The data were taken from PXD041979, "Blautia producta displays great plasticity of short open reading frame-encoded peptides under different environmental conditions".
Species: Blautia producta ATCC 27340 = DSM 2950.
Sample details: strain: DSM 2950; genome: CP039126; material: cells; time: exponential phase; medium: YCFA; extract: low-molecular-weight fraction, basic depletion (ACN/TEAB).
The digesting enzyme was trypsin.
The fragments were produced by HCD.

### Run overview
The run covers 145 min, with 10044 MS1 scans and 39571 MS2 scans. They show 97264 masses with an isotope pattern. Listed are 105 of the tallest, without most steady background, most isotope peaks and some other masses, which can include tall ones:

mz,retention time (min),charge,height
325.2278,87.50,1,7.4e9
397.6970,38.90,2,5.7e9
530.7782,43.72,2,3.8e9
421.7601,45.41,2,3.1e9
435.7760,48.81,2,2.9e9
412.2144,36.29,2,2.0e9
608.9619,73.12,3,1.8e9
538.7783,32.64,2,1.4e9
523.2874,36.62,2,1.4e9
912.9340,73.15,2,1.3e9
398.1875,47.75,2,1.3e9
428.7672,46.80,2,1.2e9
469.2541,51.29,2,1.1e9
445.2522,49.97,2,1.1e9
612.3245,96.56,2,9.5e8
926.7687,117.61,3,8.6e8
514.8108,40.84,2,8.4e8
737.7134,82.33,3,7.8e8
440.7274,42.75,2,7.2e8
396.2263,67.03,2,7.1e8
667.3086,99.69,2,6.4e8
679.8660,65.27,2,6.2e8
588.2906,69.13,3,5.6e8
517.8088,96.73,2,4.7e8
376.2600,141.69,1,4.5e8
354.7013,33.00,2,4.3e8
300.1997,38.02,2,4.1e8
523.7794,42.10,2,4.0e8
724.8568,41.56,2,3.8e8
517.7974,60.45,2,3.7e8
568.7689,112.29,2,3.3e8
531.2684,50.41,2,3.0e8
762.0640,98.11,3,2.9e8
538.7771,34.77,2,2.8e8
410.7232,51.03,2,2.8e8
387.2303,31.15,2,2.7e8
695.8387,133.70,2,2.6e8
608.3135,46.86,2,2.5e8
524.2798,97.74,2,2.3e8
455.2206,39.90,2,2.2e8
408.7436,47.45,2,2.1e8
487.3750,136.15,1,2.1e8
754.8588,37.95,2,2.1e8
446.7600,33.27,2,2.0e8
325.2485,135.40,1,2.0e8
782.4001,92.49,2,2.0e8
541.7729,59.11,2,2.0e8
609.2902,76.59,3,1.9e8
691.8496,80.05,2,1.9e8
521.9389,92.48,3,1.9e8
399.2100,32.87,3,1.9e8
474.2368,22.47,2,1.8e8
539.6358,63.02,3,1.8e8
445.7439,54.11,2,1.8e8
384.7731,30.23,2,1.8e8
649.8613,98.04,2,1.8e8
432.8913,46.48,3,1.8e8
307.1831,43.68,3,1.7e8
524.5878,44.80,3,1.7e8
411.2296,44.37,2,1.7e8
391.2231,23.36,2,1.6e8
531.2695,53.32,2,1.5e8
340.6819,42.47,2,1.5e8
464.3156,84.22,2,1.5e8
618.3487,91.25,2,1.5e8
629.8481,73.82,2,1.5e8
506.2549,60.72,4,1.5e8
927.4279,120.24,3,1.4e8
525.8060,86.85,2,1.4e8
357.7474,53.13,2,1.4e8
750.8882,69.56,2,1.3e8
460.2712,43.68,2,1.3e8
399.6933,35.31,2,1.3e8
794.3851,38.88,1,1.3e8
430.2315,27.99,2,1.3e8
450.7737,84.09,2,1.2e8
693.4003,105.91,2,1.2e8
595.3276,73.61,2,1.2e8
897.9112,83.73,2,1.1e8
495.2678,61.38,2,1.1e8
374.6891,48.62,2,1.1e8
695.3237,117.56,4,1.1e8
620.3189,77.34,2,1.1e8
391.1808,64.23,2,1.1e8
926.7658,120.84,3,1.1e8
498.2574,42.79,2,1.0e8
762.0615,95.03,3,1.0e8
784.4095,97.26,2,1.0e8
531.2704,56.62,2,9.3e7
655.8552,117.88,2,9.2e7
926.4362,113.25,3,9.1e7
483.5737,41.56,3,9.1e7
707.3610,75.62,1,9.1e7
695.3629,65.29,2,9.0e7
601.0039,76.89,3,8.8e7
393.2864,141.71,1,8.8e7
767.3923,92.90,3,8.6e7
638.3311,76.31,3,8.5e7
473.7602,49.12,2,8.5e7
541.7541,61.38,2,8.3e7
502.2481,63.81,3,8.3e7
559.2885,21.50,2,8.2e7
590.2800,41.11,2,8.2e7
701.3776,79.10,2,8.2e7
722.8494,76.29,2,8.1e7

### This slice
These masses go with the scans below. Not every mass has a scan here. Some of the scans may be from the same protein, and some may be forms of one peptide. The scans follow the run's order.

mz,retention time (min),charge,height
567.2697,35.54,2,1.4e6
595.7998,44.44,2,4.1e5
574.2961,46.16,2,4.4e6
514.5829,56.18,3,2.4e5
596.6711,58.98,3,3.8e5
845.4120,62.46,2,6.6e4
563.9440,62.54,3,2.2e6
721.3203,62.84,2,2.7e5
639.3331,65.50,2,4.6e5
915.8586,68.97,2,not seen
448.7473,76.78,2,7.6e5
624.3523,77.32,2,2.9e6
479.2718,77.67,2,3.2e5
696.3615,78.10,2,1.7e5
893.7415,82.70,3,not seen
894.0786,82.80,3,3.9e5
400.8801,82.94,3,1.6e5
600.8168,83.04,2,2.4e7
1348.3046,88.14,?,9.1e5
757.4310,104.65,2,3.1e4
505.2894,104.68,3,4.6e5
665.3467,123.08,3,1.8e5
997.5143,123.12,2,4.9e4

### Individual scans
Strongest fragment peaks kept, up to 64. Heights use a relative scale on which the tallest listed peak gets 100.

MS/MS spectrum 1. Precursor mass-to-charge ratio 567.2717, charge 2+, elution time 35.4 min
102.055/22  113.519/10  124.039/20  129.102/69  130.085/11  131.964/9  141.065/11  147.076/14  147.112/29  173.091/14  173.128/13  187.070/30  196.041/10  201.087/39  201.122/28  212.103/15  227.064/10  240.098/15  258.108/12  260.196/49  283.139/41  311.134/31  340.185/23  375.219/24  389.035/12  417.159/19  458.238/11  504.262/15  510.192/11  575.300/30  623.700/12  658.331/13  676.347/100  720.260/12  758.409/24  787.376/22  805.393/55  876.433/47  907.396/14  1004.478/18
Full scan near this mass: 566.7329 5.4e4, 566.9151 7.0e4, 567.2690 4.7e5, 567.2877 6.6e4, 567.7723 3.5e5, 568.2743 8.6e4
Interpreted peaks:
| m/z | ion |
|---|---|
| 147.112 | y1 |
| 260.196 | y2 |
| 375.219 | y3 |
| 504.262 | y4 |
| 575.300 | y5 |
| 676.347 | y6 |
| 805.393 | y7 |
| 876.433 | y8 |
| 1004.478 | y10 |
| 187.070 | b2 |
| 258.108 | b3 |
| 129.102 | y1-18 |
| 130.085 | y1-17 |
| 658.331 | y6-18 |
| 787.376 | y7-18 |
| 240.098 | b3-18 |
| 311.134 | b4-18 |
| 102.055 | a1 |
| 173.091 | internal-TA |
| 201.087 | internal-AE |
| 417.159 | internal-TAED |
Best candidate: EGAAETAEDLK (very strong, 99%)
Protein: YtxH domain-containing protein (GXM18_06565, A0ABX6J504)

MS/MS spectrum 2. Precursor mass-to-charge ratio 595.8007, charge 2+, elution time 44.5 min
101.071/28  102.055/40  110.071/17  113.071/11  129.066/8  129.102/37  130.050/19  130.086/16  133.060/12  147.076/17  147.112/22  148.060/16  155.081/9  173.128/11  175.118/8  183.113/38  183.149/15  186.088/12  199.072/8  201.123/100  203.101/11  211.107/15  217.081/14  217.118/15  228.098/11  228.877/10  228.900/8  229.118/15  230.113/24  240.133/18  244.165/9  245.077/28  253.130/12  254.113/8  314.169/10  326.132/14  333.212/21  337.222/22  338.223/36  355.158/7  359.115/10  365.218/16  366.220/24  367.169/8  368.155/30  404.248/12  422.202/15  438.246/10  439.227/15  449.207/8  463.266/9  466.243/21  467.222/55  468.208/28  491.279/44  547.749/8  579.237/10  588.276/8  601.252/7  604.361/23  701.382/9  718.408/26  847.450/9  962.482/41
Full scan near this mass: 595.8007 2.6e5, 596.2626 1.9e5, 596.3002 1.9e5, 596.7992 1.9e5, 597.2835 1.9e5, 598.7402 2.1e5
Interpreted peaks:
| m/z | ion |
|---|---|
| 147.112 | y1 |
| 333.212 | y3 |
| 404.248 | y4 |
| 491.279 | y5 |
| 604.361 | y6 |
| 718.408 | y7 |
| 847.450 | y8 |
| 962.482 | y9 |
| 229.118 | b2 |
| 129.102 | y1-18 |
| 130.086 | y1-17 |
| 701.382 | y7-17 |
| 211.107 | b2-18 |
| 326.132 | b3-18 |
| 102.055 | a1 |
| 201.123 | a2 |
Best candidate: EVDENLSASVK (very strong, 99%)
Protein: PpiC domain-containing protein (GXM18_13290, A0ABX6J8F6)

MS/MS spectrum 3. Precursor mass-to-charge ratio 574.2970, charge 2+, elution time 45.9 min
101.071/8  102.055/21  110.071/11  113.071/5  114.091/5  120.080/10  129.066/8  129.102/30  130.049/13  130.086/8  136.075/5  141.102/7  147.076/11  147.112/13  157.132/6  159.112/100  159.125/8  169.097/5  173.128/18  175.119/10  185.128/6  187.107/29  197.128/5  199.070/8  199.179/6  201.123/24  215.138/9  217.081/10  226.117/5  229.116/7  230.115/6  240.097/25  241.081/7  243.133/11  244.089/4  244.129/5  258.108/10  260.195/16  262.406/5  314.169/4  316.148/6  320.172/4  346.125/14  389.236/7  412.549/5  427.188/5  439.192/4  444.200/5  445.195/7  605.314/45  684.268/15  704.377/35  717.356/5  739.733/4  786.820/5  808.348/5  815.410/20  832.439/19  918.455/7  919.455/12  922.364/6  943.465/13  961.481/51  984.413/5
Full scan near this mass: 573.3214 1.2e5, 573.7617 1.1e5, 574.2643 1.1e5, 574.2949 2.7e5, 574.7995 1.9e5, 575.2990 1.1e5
Interpreted peaks:
| m/z | ion |
|---|---|
| 147.112 | y1 |
| 260.195 | y2 |
| 389.236 | y3 |
| 605.314 | y5 |
| 704.377 | y6 |
| 832.439 | y7 |
| 961.481 | y8 |
| 187.107 | b2 |
| 316.148 | b3 |
| 444.200 | b4 |
| 129.102 | y1-18 |
| 130.086 | y1-17 |
| 815.410 | y7-17 |
| 943.465 | y8-18 |
| 169.097 | b2-18 |
| 159.112 | a2 |
| 199.070 | internal-SE-18 |
| 201.123 | internal-VE-28 |
| 215.138 | internal-EL-28 |
| 217.081 | internal-SE |
| 229.116 | internal-VE |
| 230.115 | internal-EQ-28 |
| 240.097 | internal-EQ-18 |
| 243.133 | internal-EL |
| 258.108 | internal-EQ |
| 346.125 | internal-SEE |
| 101.071 | immonium Q |
| 102.055 | immonium E |
Best candidate: SVEQVSEELK (very strong, 99%)
Protein: YtxH domain-containing protein (GXM18_06565, A0ABX6J504)

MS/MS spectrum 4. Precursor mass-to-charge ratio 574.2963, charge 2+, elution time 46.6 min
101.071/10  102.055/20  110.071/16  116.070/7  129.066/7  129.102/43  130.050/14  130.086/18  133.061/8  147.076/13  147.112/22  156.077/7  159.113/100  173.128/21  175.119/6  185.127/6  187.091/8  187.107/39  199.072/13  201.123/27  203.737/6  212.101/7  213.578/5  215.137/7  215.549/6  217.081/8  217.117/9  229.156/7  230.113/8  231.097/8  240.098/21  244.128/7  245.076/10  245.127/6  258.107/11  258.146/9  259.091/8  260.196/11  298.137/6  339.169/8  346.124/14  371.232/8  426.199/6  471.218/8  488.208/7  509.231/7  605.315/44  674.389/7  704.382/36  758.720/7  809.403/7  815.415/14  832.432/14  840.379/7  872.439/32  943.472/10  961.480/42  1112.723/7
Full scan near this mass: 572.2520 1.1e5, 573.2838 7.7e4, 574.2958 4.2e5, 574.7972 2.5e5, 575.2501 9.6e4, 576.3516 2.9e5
The same precursor as scan 3. The peaks in common include that scan's b2, y1, y2, y5, y6, y7 and y8.
Interpreted peaks:
| m/z | ion |
|---|---|
| 147.112 | y1 |
| 260.196 | y2 |
| 605.315 | y5 |
| 704.382 | y6 |
| 832.432 | y7 |
| 961.480 | y8 |
| 187.107 | b2 |
| 129.102 | y1-18 |
| 130.086 | y1-17 |
| 371.232 | y3-18 |
| 815.415 | y7-17 |
| 943.472 | y8-18 |
| 298.137 | b3-18 |
| 426.199 | b4-18 |
| 159.113 | a2 |
| 199.072 | internal-SE-18 |
| 217.081 | internal-SE |
| 230.113 | internal-EQ-28 |
| 231.097 | internal-EE-28 |
| 240.098 | internal-EQ-18 |
| 258.107 | internal-EQ |
| 259.091 | internal-EE |
| 346.124 | internal-SEE |
| 101.071 | immonium Q |
| 102.055 | immonium E |
Best candidate: SVEQVSEELK (very strong, 99%)
Protein: YtxH domain-containing protein (GXM18_06565, A0ABX6J504)

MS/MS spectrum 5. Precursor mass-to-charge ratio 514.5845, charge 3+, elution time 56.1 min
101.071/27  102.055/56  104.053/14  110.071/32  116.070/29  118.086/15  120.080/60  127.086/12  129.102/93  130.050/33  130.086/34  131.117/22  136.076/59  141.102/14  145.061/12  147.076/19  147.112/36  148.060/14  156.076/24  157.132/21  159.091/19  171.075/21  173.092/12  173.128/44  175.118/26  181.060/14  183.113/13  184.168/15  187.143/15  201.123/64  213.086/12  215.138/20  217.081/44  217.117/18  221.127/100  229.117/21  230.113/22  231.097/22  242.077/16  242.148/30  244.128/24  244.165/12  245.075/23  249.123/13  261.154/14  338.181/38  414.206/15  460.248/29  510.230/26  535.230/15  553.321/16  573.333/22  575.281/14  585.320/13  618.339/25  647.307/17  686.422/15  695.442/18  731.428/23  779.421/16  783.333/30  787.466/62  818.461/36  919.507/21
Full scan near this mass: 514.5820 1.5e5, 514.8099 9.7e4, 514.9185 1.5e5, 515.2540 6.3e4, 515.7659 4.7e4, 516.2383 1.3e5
Interpreted peaks:
| m/z | ion |
|---|---|
| 147.112 | y1 |
| 618.339 | y5 |
| 731.428 | y6 |
| 818.461 | y7 |
| 919.507 | y8 |
| 575.281 | y10^2 |
| 647.307 | y12^2 |
| 249.123 | b2 |
| 129.102 | y1-18 |
| 130.086 | y1-17 |
| 221.127 | a2 |
| 120.080 | immonium F |
Best candidate: TFGSDDTSLDDKLK (very strong, 99%)
Protein: PpiC domain-containing protein (GXM18_13290, A0ABX6J8F6)

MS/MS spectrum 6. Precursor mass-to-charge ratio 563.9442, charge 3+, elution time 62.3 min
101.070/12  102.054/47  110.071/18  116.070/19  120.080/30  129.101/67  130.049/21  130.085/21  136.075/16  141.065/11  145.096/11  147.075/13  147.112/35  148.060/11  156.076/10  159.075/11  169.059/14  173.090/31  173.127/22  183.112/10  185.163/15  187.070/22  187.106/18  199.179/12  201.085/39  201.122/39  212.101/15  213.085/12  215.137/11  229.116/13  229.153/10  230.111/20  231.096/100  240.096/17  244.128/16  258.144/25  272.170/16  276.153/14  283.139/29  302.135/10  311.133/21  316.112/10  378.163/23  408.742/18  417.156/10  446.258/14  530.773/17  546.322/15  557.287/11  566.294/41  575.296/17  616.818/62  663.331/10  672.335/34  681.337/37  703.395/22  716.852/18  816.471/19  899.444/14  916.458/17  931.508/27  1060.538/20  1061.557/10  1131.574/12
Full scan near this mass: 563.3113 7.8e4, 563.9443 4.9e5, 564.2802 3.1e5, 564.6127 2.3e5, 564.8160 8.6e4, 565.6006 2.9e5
Relative to scan 1, this peptide measures about 556.28 Da heavier. The peaks in common include scan 1's b2 and y1. Shifted by that mass: that scan's y2 to 816.471 (y7 here), y3 to 931.508 (y8 here), y4 to 1060.538 (y9 here), y5 to 1131.574 (y10 here).
Interpreted peaks:
| m/z | ion |
|---|---|
| 147.112 | y1 |
| 276.153 | y2 |
| 446.258 | y4 |
| 575.296 | y5 |
| 703.395 | y6 |
| 816.471 | y7 |
| 408.742 | y7^2 |
| 931.508 | y8 |
| 1060.538 | y9 |
| 530.773 | y9^2 |
| 1131.574 | y10 |
| 566.294 | y10^2 |
| 616.818 | y11^2 |
| 681.337 | y12^2 |
| 716.852 | y13^2 |
| 187.070 | b2 |
| 129.101 | y1-18 |
| 130.085 | y1-17 |
| 258.144 | y2-18 |
| 557.287 | y5-18 |
| 672.335 | y12-18^2 |
| 169.059 | b2-18 |
| 240.096 | b3-18 |
| 311.133 | b4-18 |
| 102.054 | a1 |
| 159.075 | a2 |
| 230.111 | a3 |
| 145.096 | internal-TA-28 |
| 173.090 | internal-TA |
| 201.085 | internal-AE |
| 201.122 | internal-DL-28 |
| 213.085 | internal-ET-18 |
| 229.116 | internal-DL |
| 231.096 | internal-ET |
| 302.135 | internal-AET |
| 316.112 | internal-AED |
| 417.156 | internal-TAED |
Best candidate: EGAAETAEDLKEAVEK (very strong, 99%)
Protein: YtxH domain-containing protein (GXM18_06565, A0ABX6J504)

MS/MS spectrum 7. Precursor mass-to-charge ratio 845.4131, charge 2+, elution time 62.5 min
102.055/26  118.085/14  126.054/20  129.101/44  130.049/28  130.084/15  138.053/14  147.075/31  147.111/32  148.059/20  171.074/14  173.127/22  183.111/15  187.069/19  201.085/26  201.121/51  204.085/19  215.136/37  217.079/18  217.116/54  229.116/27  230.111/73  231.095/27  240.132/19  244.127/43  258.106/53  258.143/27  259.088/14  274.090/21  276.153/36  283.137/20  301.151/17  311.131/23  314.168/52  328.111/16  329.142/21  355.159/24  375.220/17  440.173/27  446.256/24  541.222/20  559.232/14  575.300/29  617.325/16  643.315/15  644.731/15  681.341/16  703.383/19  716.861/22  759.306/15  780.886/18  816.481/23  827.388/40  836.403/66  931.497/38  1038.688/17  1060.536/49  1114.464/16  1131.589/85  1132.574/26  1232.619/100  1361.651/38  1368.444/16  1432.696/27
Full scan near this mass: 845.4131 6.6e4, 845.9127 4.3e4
Same neutral mass as scan 6, in a different charge state and at about the same time. Shared peaks include scan 6's y5, y6, y7, y8, y9, y10, y12^2 and y13^2.
Interpreted peaks:
| m/z | ion |
|---|---|
| 147.111 | y1 |
| 276.153 | y2 |
| 375.220 | y3 |
| 446.256 | y4 |
| 575.300 | y5 |
| 703.383 | y6 |
| 816.481 | y7 |
| 931.497 | y8 |
| 1060.536 | y9 |
| 1131.589 | y10 |
| 1232.619 | y11 |
| 1361.651 | y12 |
| 681.341 | y12^2 |
| 1432.696 | y13 |
| 716.861 | y13^2 |
| 780.886 | y15^2 |
| 187.069 | b2 |
| 258.106 | b3 |
| 329.142 | b4 |
| 559.232 | b6 |
| 759.306 | b8 |
| 129.101 | y1-18 |
| 130.084 | y1-17 |
| 258.143 | y2-18 |
| 311.131 | b4-18 |
| 440.173 | b5-18 |
| 541.222 | b6-18 |
| 102.055 | a1 |
| 230.111 | a3 |
| 301.151 | a4 |
| 836.403 | p-18^2 |
| 201.085 | internal-AE |
| 201.121 | internal-DL-28 |
| 229.116 | internal-DL |
| 231.095 | internal-ET |
Best candidate: EGAAETAEDLKEAVEK (very strong, 99%)
Protein: YtxH domain-containing protein (GXM18_06565, A0ABX6J504)

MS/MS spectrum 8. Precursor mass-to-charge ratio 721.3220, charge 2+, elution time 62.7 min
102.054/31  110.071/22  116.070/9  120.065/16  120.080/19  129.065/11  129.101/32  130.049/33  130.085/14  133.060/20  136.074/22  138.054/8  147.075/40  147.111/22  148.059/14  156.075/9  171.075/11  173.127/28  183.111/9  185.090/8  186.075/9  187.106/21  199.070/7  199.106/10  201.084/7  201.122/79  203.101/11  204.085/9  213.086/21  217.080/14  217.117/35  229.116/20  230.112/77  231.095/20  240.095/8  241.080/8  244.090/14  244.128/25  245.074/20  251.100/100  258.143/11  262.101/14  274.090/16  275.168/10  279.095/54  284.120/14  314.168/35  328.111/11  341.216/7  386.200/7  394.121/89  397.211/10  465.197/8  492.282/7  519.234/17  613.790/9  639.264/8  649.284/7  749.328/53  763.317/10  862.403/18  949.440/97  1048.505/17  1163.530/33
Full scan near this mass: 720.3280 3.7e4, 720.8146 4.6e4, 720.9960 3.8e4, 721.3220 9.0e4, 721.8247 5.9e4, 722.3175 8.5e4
Interpreted peaks:
| m/z | ion |
|---|---|
| 147.111 | y1 |
| 275.168 | y2 |
| 519.234 | y4 |
| 749.328 | y6 |
| 862.403 | y7 |
| 949.440 | y8 |
| 1048.505 | y9 |
| 1163.530 | y10 |
| 279.095 | b2 |
| 394.121 | b3 |
| 129.101 | y1-18 |
| 130.085 | y1-17 |
| 258.143 | y2-17 |
| 386.200 | y3-18 |
| 251.100 | a2 |
| 102.054 | immonium E |
| 136.074 | immonium Y |
Best candidate: DYDVSITEDEQK (very strong, 99%)
Protein: PpiC domain-containing protein (GXM18_13290, A0ABX6J8F6)

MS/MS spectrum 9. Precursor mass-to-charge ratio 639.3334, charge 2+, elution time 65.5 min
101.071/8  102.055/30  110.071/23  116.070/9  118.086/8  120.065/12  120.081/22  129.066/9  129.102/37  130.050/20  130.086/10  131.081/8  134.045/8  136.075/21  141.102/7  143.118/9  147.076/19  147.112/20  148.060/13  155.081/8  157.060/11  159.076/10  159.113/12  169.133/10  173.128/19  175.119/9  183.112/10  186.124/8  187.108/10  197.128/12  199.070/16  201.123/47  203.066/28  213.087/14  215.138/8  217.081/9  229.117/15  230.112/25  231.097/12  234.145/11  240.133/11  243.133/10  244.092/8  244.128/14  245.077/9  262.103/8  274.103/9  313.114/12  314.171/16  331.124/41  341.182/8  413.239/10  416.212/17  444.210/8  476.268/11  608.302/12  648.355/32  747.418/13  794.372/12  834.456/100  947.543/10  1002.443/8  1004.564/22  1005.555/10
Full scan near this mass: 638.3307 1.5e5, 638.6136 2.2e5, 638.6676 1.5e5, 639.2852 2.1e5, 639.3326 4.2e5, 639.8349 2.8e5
Interpreted peaks:
| m/z | ion |
|---|---|
| 147.112 | y1 |
| 234.145 | y2 |
| 476.268 | y4 |
| 648.355 | y6 |
| 747.418 | y7 |
| 834.456 | y8 |
| 947.543 | y9 |
| 1004.564 | y10 |
| 203.066 | b2 |
| 274.103 | b3 |
| 331.124 | b4 |
| 444.210 | b5 |
| 129.102 | y1-18 |
| 130.086 | y1-17 |
| 313.114 | b4-18 |
| 416.212 | a5 |
| 244.092 | internal-DAG |
| 314.171 | internal-ALE |
| 102.055 | immonium E |
Best candidate: SDAGISVTALESK (very strong, 99%)
Protein: XRE family transcriptional regulator (E5259_25770, A0A7G5N1G8)

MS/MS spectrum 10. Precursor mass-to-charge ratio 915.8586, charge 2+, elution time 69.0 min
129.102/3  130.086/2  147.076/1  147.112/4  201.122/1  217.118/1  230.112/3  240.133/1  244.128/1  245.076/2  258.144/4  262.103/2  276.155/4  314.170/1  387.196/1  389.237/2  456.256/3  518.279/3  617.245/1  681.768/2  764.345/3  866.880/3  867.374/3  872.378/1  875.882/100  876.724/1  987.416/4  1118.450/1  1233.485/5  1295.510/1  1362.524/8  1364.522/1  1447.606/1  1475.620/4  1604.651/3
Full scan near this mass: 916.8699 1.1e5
Interpreted peaks: none made
Best candidate: unknown

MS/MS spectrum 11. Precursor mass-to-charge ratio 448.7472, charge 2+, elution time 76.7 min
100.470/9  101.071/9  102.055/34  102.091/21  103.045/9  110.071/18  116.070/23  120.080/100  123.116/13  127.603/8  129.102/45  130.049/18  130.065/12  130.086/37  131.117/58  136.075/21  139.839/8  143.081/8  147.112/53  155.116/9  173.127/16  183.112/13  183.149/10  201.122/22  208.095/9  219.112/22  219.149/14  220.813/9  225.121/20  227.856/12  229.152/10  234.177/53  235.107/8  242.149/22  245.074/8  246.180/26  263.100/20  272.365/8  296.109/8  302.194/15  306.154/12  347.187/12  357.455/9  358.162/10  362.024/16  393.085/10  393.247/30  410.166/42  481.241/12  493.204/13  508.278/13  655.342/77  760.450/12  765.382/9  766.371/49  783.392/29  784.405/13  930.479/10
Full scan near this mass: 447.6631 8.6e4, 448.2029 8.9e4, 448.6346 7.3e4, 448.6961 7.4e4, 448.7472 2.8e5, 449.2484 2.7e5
Interpreted peaks:
| m/z | ion |
|---|---|
| 147.112 | y1 |
| 246.180 | y2 |
| 393.247 | y3 |
| 508.278 | y4 |
| 655.342 | y5 |
| 783.392 | y6 |
| 242.149 | b2 |
| 129.102 | y1-18 |
| 130.086 | y1-17 |
| 229.152 | y2-17 |
| 765.382 | y6-18 |
| 766.371 | y6-17 |
| 225.121 | b2-17 |
| 410.166 | internal-FDF |
| 101.071 | immonium Q |
| 120.080 | immonium F |
Best candidate: LQFDFVK (very strong, 99%)
Protein: Uncharacterized protein (GXM18_22625, A0ABX6JH11)

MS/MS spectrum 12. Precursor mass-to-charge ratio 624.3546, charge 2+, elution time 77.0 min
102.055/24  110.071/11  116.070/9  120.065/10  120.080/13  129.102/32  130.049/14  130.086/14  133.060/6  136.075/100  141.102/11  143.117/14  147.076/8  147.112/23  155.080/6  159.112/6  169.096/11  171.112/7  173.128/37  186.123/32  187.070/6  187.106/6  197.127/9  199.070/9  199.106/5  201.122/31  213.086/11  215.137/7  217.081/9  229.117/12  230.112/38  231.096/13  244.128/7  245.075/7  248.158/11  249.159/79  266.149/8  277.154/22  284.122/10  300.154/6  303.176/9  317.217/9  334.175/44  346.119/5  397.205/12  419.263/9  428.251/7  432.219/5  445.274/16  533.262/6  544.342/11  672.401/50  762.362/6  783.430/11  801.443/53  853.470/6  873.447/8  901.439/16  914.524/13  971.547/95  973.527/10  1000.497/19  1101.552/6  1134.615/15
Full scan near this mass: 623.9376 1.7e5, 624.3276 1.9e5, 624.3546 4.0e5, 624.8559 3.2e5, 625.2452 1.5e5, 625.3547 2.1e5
Interpreted peaks:
| m/z | ion |
|---|---|
| 147.112 | y1 |
| 317.217 | y3 |
| 445.274 | y4 |
| 544.342 | y5 |
| 672.401 | y7 |
| 801.443 | y8 |
| 914.524 | y9 |
| 971.547 | y10 |
| 1134.615 | y11 |
| 277.154 | b2 |
| 334.175 | b3 |
| 129.102 | y1-18 |
| 130.086 | y1-17 |
| 428.251 | y4-17 |
| 783.430 | y8-18 |
| 249.159 | a2 |
| 143.117 | internal-GL-28 |
| 171.112 | internal-GL |
| 187.070 | internal-EG |
| 300.154 | internal-GLE |
| 102.055 | immonium E |
| 136.075 | immonium Y |
Best candidate: LYGLEGAVQGIK (very strong, 99%)
Protein: TfoX/Sxy family protein (GXM18_25795, A0ABX6JEZ7)

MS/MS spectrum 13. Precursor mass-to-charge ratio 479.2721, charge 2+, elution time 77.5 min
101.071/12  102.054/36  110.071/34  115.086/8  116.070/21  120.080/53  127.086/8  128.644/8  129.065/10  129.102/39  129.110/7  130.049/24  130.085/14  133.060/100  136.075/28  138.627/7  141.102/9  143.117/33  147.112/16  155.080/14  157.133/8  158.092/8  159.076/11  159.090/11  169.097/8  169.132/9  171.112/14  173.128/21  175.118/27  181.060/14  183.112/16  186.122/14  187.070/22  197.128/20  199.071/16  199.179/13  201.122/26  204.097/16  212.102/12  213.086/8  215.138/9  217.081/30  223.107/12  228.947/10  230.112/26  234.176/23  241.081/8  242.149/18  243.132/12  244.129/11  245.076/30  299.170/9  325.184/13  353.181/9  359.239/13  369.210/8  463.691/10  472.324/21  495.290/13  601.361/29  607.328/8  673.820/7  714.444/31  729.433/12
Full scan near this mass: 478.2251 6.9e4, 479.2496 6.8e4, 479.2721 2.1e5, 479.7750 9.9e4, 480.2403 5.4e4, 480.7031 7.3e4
Interpreted peaks:
| m/z | ion |
|---|---|
| 175.118 | y1 |
| 359.239 | y3 |
| 601.361 | y5 |
| 714.444 | y6 |
| 158.092 | y1-17 |
| 102.054 | a1 |
Best candidate: ENIIEALR (weak, 50%) or something unlisted (weak, 50%)
Protein: ABC transporter permease (GXM18_24765, A0ABX6JHT8), if the peptide is right

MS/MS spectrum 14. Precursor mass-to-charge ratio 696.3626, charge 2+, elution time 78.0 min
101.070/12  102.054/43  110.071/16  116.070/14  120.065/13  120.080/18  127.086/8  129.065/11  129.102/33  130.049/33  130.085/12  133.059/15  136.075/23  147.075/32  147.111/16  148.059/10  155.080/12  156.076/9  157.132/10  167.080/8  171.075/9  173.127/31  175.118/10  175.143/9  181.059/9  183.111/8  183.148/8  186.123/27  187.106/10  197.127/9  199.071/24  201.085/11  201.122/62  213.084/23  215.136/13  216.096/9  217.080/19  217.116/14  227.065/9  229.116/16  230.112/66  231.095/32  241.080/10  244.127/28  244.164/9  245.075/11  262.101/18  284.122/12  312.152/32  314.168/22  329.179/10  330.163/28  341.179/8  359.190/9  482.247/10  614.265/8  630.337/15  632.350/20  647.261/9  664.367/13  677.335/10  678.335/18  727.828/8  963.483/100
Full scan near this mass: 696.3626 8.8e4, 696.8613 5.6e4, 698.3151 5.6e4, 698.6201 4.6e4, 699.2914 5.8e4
Interpreted peaks:
| m/z | ion |
|---|---|
| 175.118 | y1 |
| 664.367 | y6 |
| 963.483 | y9 |
| 482.247 | y9^2 |
| 217.080 | b2 |
| 330.163 | b3 |
| 199.071 | b2-18 |
| 312.152 | b3-18 |
| 102.054 | a1 |
| 136.075 | immonium Y |
Best candidate: ESLVPSDGVIYGR (moderate, 70%) or something unlisted (very weak, 30%)
Protein: DUF4430 domain-containing protein (GXM18_15330, A0ABX6JDA9), if the peptide is right

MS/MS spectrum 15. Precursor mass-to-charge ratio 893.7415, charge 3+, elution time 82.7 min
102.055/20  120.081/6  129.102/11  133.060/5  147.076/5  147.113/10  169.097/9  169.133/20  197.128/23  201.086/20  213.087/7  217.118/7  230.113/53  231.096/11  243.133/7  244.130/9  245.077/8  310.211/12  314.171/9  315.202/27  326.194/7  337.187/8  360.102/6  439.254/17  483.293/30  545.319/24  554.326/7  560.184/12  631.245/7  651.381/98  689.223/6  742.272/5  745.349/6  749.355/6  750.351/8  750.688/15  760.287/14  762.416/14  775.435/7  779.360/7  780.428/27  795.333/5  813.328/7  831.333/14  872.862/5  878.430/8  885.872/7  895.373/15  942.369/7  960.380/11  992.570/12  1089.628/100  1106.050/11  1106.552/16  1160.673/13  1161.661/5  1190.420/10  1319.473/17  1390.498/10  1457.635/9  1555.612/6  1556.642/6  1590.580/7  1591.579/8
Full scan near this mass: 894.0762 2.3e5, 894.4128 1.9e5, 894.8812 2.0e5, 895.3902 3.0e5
Interpreted peaks:
| m/z | ion |
|---|---|
| 147.113 | y1 |
| 315.202 | y3 |
| 483.293 | y5 |
| 554.326 | y6 |
| 651.381 | y7 |
| 326.194 | y7^2 |
| 780.428 | y8 |
| 992.570 | y10 |
| 1089.628 | y11 |
| 545.319 | y11^2 |
| 1160.673 | y12 |
| 631.245 | b6 |
| 760.287 | b7 |
| 831.333 | b8 |
| 960.380 | b9 |
| 1190.420 | b11 |
| 1319.473 | b12 |
| 1390.498 | b13 |
| 1590.580 | b15 |
| 129.102 | y1-18 |
| 762.416 | y8-18 |
| 813.328 | b8-18 |
| 942.369 | b9-18 |
| 169.097 | internal-AP |
| 169.133 | internal-PV-28 |
| 197.128 | internal-PV |
| 201.086 | internal-EA |
| 243.133 | internal-LE |
| 245.077 | internal-DE |
| 310.211 | internal-PVL |
| 337.187 | internal-PAPA |
| 360.102 | internal-EDD |
| 439.254 | internal-PVLE |
| 102.055 | immonium E |
| 1591.579 | b15 M+1 |
Best candidate: GLSDEEEAEDDEAEAPVLEPAPAPAK (very strong, 99%)
Protein: Signal peptidase I (GXM18_19910, A0ABX6JBQ0)

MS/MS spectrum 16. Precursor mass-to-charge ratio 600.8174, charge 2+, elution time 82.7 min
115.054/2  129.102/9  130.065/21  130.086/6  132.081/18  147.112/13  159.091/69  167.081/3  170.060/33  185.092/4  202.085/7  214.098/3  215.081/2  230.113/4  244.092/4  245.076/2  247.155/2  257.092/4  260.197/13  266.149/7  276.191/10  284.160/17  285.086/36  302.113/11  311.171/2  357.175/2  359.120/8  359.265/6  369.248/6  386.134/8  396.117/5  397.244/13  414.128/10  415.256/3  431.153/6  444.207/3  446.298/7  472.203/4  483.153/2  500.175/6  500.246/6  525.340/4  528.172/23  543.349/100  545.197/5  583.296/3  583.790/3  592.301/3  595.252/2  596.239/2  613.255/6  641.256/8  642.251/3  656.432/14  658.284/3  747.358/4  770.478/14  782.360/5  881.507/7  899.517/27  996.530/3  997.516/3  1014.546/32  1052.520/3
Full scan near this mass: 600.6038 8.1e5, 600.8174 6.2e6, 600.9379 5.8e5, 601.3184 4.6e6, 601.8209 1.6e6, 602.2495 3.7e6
Interpreted peaks:
| m/z | ion |
|---|---|
| 147.112 | y1 |
| 260.197 | y2 |
| 359.265 | y3 |
| 446.298 | y4 |
| 543.349 | y5 |
| 656.432 | y6 |
| 770.478 | y7 |
| 899.517 | y8 |
| 1014.546 | y9 |
| 302.113 | b2 |
| 431.153 | b3 |
| 545.197 | b4 |
| 658.284 | b5 |
| 129.102 | y1-18 |
| 130.086 | y1-17 |
| 525.340 | y5-18 |
| 881.507 | y8-18 |
| 996.530 | y9-18 |
| 997.516 | y9-17 |
| 528.172 | b4-17 |
| 641.256 | b5-17 |
| 592.301 | p-17^2 |
| 167.081 | internal-PS-18 |
| 185.092 | internal-PS |
| 244.092 | internal-EN |
| 245.076 | internal-DE |
| 266.149 | internal-PSV-18 |
| 284.160 | internal-PSV |
| 357.175 | internal-ENI |
| 359.120 | internal-DEN |
| 397.244 | internal-IPSV |
| 472.203 | internal-DENI |
| 159.091 | immonium W |
Best candidate: WDENIPSVLK (very strong, 99%)
Protein: XRE family transcriptional regulator (E5259_25770, A0A7G5N1G8)

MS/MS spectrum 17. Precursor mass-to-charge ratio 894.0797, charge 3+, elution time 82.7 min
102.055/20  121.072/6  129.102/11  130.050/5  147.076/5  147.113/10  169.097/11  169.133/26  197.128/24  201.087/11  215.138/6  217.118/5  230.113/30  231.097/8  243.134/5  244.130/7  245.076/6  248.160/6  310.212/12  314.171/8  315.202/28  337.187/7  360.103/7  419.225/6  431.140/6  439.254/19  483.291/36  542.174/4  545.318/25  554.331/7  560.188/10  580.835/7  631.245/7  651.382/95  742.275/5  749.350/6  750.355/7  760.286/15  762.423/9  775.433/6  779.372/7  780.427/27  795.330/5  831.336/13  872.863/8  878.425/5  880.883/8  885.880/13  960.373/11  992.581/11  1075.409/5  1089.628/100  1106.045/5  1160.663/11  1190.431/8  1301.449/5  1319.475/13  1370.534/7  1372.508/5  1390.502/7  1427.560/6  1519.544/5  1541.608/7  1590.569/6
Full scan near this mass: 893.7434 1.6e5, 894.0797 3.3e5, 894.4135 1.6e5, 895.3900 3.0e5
Interpreted peaks:
| m/z | ion |
|---|---|
| 147.113 | y1 |
| 315.202 | y3 |
| 483.291 | y5 |
| 554.331 | y6 |
| 651.382 | y7 |
| 780.427 | y8 |
| 992.581 | y10 |
| 1089.628 | y11 |
| 545.318 | y11^2 |
| 1160.663 | y12 |
| 580.835 | y12^2 |
| 631.245 | b6 |
| 760.286 | b7 |
| 831.336 | b8 |
| 960.373 | b9 |
| 1075.409 | b10 |
| 1190.431 | b11 |
| 1319.475 | b12 |
| 1390.502 | b13 |
| 1519.544 | b14 |
| 1590.569 | b15 |
| 129.102 | y1-18 |
| 762.423 | y8-18 |
| 742.275 | b7-18 |
| 1301.449 | b12-18 |
| 1372.508 | b13-18 |
| 169.097 | internal-AP |
| 169.133 | internal-PV-28 |
| 197.128 | internal-PV |
| 201.087 | internal-EA |
| 215.138 | internal-LE-28 |
| 243.134 | internal-LE |
| 245.076 | internal-DE |
| 310.212 | internal-PVL |
| 337.187 | internal-PAPA |
| 360.103 | internal-EDD |
| 431.140 | internal-AEDD |
| 439.254 | internal-PVLE |
| 102.055 | immonium E |
Best candidate: GLSDEEEAEDDEAEAPVLEPAPAPAK at M+1 (very strong, 99%)
Protein: Signal peptidase I (GXM18_19910, A0ABX6JBQ0)

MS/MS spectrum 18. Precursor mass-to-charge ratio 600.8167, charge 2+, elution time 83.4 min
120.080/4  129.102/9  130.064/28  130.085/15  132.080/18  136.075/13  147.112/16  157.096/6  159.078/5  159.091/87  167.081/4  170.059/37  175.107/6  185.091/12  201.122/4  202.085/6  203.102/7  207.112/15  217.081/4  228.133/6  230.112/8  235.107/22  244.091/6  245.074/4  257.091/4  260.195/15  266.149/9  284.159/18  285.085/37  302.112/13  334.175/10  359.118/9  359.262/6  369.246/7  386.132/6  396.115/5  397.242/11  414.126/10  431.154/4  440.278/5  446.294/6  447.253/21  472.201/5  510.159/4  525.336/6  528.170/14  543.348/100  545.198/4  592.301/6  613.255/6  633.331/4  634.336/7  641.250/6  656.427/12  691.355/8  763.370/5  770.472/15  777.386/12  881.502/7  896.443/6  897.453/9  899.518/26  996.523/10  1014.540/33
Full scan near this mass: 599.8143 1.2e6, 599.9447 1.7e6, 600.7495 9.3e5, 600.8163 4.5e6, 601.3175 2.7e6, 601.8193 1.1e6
Same precursor as scan 16. Recurring here: scan 16's y2, y3, y4, y5, y6, y7, y8 and y9.
Interpreted peaks:
| m/z | ion |
|---|---|
| 147.112 | y1 |
| 260.195 | y2 |
| 359.262 | y3 |
| 446.294 | y4 |
| 543.348 | y5 |
| 656.427 | y6 |
| 770.472 | y7 |
| 899.518 | y8 |
| 1014.540 | y9 |
| 302.112 | b2 |
| 431.154 | b3 |
| 545.198 | b4 |
| 129.102 | y1-18 |
| 130.085 | y1-17 |
| 525.336 | y5-18 |
| 881.502 | y8-18 |
| 996.523 | y9-18 |
| 528.170 | b4-17 |
| 641.250 | b5-17 |
| 592.301 | p-17^2 |
| 157.096 | internal-PS-28 |
| 167.081 | internal-PS-18 |
| 185.091 | internal-PS |
| 217.081 | internal-DE-28 |
| 228.133 | internal-NI |
| 244.091 | internal-EN |
| 245.074 | internal-DE |
| 266.149 | internal-PSV-18 |
| 284.159 | internal-PSV |
| 359.118 | internal-DEN |
| 397.242 | internal-IPSV |
| 472.201 | internal-DENI |
| 159.091 | immonium W |
Best candidate: WDENIPSVLK (very strong, 99%)
Protein: XRE family transcriptional regulator (E5259_25770, A0A7G5N1G8)

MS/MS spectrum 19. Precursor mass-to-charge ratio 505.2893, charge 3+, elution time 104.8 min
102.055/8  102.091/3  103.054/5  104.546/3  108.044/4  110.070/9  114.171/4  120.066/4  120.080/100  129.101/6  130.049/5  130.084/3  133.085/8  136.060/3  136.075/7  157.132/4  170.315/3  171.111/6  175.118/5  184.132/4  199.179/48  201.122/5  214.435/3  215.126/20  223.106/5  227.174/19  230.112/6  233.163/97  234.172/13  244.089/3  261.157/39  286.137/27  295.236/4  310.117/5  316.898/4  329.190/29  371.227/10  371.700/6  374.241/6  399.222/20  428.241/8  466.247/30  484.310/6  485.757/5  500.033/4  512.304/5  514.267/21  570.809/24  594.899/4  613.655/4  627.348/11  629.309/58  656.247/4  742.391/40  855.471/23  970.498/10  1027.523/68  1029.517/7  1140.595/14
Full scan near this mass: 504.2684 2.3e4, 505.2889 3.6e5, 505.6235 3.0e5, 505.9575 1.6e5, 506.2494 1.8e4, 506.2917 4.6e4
Interpreted peaks:
| m/z | ion |
|---|---|
| 175.118 | y1 |
| 329.190 | y3 |
| 466.247 | y4 |
| 629.309 | y5 |
| 742.391 | y6 |
| 371.700 | y6^2 |
| 855.471 | y7 |
| 428.241 | y7^2 |
| 970.498 | y8 |
| 485.757 | y8^2 |
| 1027.523 | y9 |
| 514.267 | y9^2 |
| 1140.595 | y10 |
| 570.809 | y10^2 |
| 627.348 | y11^2 |
| 261.157 | b2 |
| 374.241 | b3 |
| 233.163 | a2 |
| 171.111 | internal-LG |
| 199.179 | internal-IL-28 |
| 227.174 | internal-IL |
| 286.137 | internal-LGD |
| 399.222 | internal-LLGD |
| 110.070 | immonium H |
| 120.080 | immonium F |
| 136.075 | immonium Y |
Best candidate: FILLGDLLYHGPR (very strong, 99%)
Protein: Phosphoesterase (yfcE, A0ABX6J6Z5)

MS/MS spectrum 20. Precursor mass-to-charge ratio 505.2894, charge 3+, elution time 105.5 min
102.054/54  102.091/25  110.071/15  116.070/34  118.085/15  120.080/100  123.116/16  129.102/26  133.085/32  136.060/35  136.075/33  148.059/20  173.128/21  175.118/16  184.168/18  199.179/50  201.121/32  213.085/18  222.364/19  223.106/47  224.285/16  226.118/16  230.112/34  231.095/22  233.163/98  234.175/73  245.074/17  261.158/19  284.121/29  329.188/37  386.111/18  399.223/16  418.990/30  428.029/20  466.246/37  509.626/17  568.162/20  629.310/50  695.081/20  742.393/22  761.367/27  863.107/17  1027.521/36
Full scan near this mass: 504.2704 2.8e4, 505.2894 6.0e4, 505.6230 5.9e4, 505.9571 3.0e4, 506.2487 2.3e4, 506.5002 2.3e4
Same precursor as scan 19. The peaks in common include scan 19's b2, y1, y3, y4, y5, y6 and y9.
Interpreted peaks:
| m/z | ion |
|---|---|
| 175.118 | y1 |
| 329.188 | y3 |
| 466.246 | y4 |
| 629.310 | y5 |
| 742.393 | y6 |
| 1027.521 | y9 |
| 261.158 | b2 |
| 233.163 | a2 |
| 399.223 | internal-LLGD |
| 110.071 | immonium H |
| 120.080 | immonium F |
| 136.075 | immonium Y |
Best candidate: FILLGDLLYHGPR (very strong, 99%)
Protein: Phosphoesterase (yfcE, A0ABX6J6Z5)

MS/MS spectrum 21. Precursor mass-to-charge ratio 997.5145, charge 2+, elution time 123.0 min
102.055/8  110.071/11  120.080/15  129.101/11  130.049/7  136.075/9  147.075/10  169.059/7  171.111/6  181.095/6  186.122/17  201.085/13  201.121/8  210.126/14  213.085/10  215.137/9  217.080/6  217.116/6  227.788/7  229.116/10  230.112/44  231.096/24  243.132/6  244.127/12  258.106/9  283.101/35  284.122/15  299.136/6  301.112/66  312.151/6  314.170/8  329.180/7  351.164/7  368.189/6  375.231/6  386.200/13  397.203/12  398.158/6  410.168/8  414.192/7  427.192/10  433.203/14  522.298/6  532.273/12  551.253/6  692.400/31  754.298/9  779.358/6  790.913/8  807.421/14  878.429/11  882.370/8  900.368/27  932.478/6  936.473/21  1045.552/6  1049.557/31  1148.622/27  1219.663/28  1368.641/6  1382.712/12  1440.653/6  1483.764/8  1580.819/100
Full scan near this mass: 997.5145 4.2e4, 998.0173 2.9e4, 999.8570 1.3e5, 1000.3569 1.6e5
Interpreted peaks:
| m/z | ion |
|---|---|
| 375.231 | y3 |
| 522.298 | y4 |
| 692.400 | y6 |
| 807.421 | y7 |
| 936.473 | y8 |
| 1049.557 | y9 |
| 1148.622 | y10 |
| 1219.663 | y11 |
| 1382.712 | y12 |
| 1483.764 | y13 |
| 1580.819 | y14 |
| 790.913 | y14^2 |
| 301.112 | b3 |
| 414.192 | b4 |
| 169.059 | b2-18 |
| 283.101 | b3-18 |
| 102.055 | a1 |
| 386.200 | a4 |
| 171.111 | internal-AV |
| 201.121 | internal-SI |
| 215.137 | internal-LE-28 |
| 243.132 | internal-LE |
| 433.203 | internal-PTYA |
| 532.273 | internal-PTYAV |
| 120.080 | immonium F |
| 136.075 | immonium Y |
Best candidate: EGNIPTYAVLEDGLFSIR (very strong, 99%)
Protein: Phosphoesterase (yfcE, A0ABX6J6Z5)

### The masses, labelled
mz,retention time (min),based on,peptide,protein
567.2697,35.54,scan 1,EGAAETAEDLK,YtxH domain-containing protein (A0ABX6J504)
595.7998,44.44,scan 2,EVDENLSASVK,PpiC domain-containing protein (A0ABX6J8F6)
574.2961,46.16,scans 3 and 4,SVEQVSEELK,YtxH domain-containing protein (A0ABX6J504)
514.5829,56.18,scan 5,TFGSDDTSLDDKLK,PpiC domain-containing protein (A0ABX6J8F6)
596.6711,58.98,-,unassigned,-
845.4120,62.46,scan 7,EGAAETAEDLKEAVEK,YtxH domain-containing protein (A0ABX6J504)
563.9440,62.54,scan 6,EGAAETAEDLKEAVEK,YtxH domain-containing protein (A0ABX6J504)
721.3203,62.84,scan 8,DYDVSITEDEQK,PpiC domain-containing protein (A0ABX6J8F6)
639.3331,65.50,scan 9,SDAGISVTALESK,XRE family transcriptional regulator (A0A7G5N1G8)
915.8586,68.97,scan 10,unassigned,-
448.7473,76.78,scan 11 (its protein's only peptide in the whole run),LQFDFVK,Uncharacterized protein (A0ABX6JH11) (rests on one peptide)
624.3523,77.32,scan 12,LYGLEGAVQGIK,TfoX/Sxy family protein (A0ABX6JEZ7)
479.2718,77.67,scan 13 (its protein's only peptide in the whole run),ENIIEALR (uncertain),"ABC transporter permease (A0ABX6JHT8), if the peptide is right (rests on one peptide)"
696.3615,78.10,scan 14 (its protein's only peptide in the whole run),ESLVPSDGVIYGR (uncertain),"DUF4430 domain-containing protein (A0ABX6JDA9), if the peptide is right (rests on one peptide)"
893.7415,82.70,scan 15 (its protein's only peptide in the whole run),GLSDEEEAEDDEAEAPVLEPAPAPAK,Signal peptidase I (A0ABX6JBQ0) (rests on one peptide)
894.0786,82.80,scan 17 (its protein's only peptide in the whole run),GLSDEEEAEDDEAEAPVLEPAPAPAK at M+1,Signal peptidase I (A0ABX6JBQ0) (rests on one peptide)
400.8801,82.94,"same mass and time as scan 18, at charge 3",WDENIPSVLK,XRE family transcriptional regulator (A0A7G5N1G8)
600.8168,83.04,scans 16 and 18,WDENIPSVLK,XRE family transcriptional regulator (A0A7G5N1G8)
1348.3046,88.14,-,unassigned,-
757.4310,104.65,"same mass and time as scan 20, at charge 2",FILLGDLLYHGPR,yfcE
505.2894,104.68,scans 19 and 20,FILLGDLLYHGPR,yfcE
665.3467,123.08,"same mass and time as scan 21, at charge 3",EGNIPTYAVLEDGLFSIR,yfcE
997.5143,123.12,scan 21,EGNIPTYAVLEDGLFSIR,yfcE

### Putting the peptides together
- Scans 1, 3, 4, 6 and 7: 3 peptides of YtxH domain-containing protein (GXM18_06565, A0ABX6J504). These scans cover residues 131-156 of its 178 residues.
- Scans 2, 5 and 8: 3 peptides of PpiC domain-containing protein (GXM18_13290, A0ABX6J8F6). These scans cover residues 108-119 and 238-262 of its 384 residues.
- Scans 9, 16 and 18: 2 peptides of XRE family transcriptional regulator (E5259_25770, A0A7G5N1G8). These scans cover residues 11-23 and 34-43 of its 61 residues.
- Scans 19, 20 and 21: 2 peptides of Phosphoesterase (yfcE, A0ABX6J6Z5). These scans cover residues 31-43 and 151-168 of its 180 residues.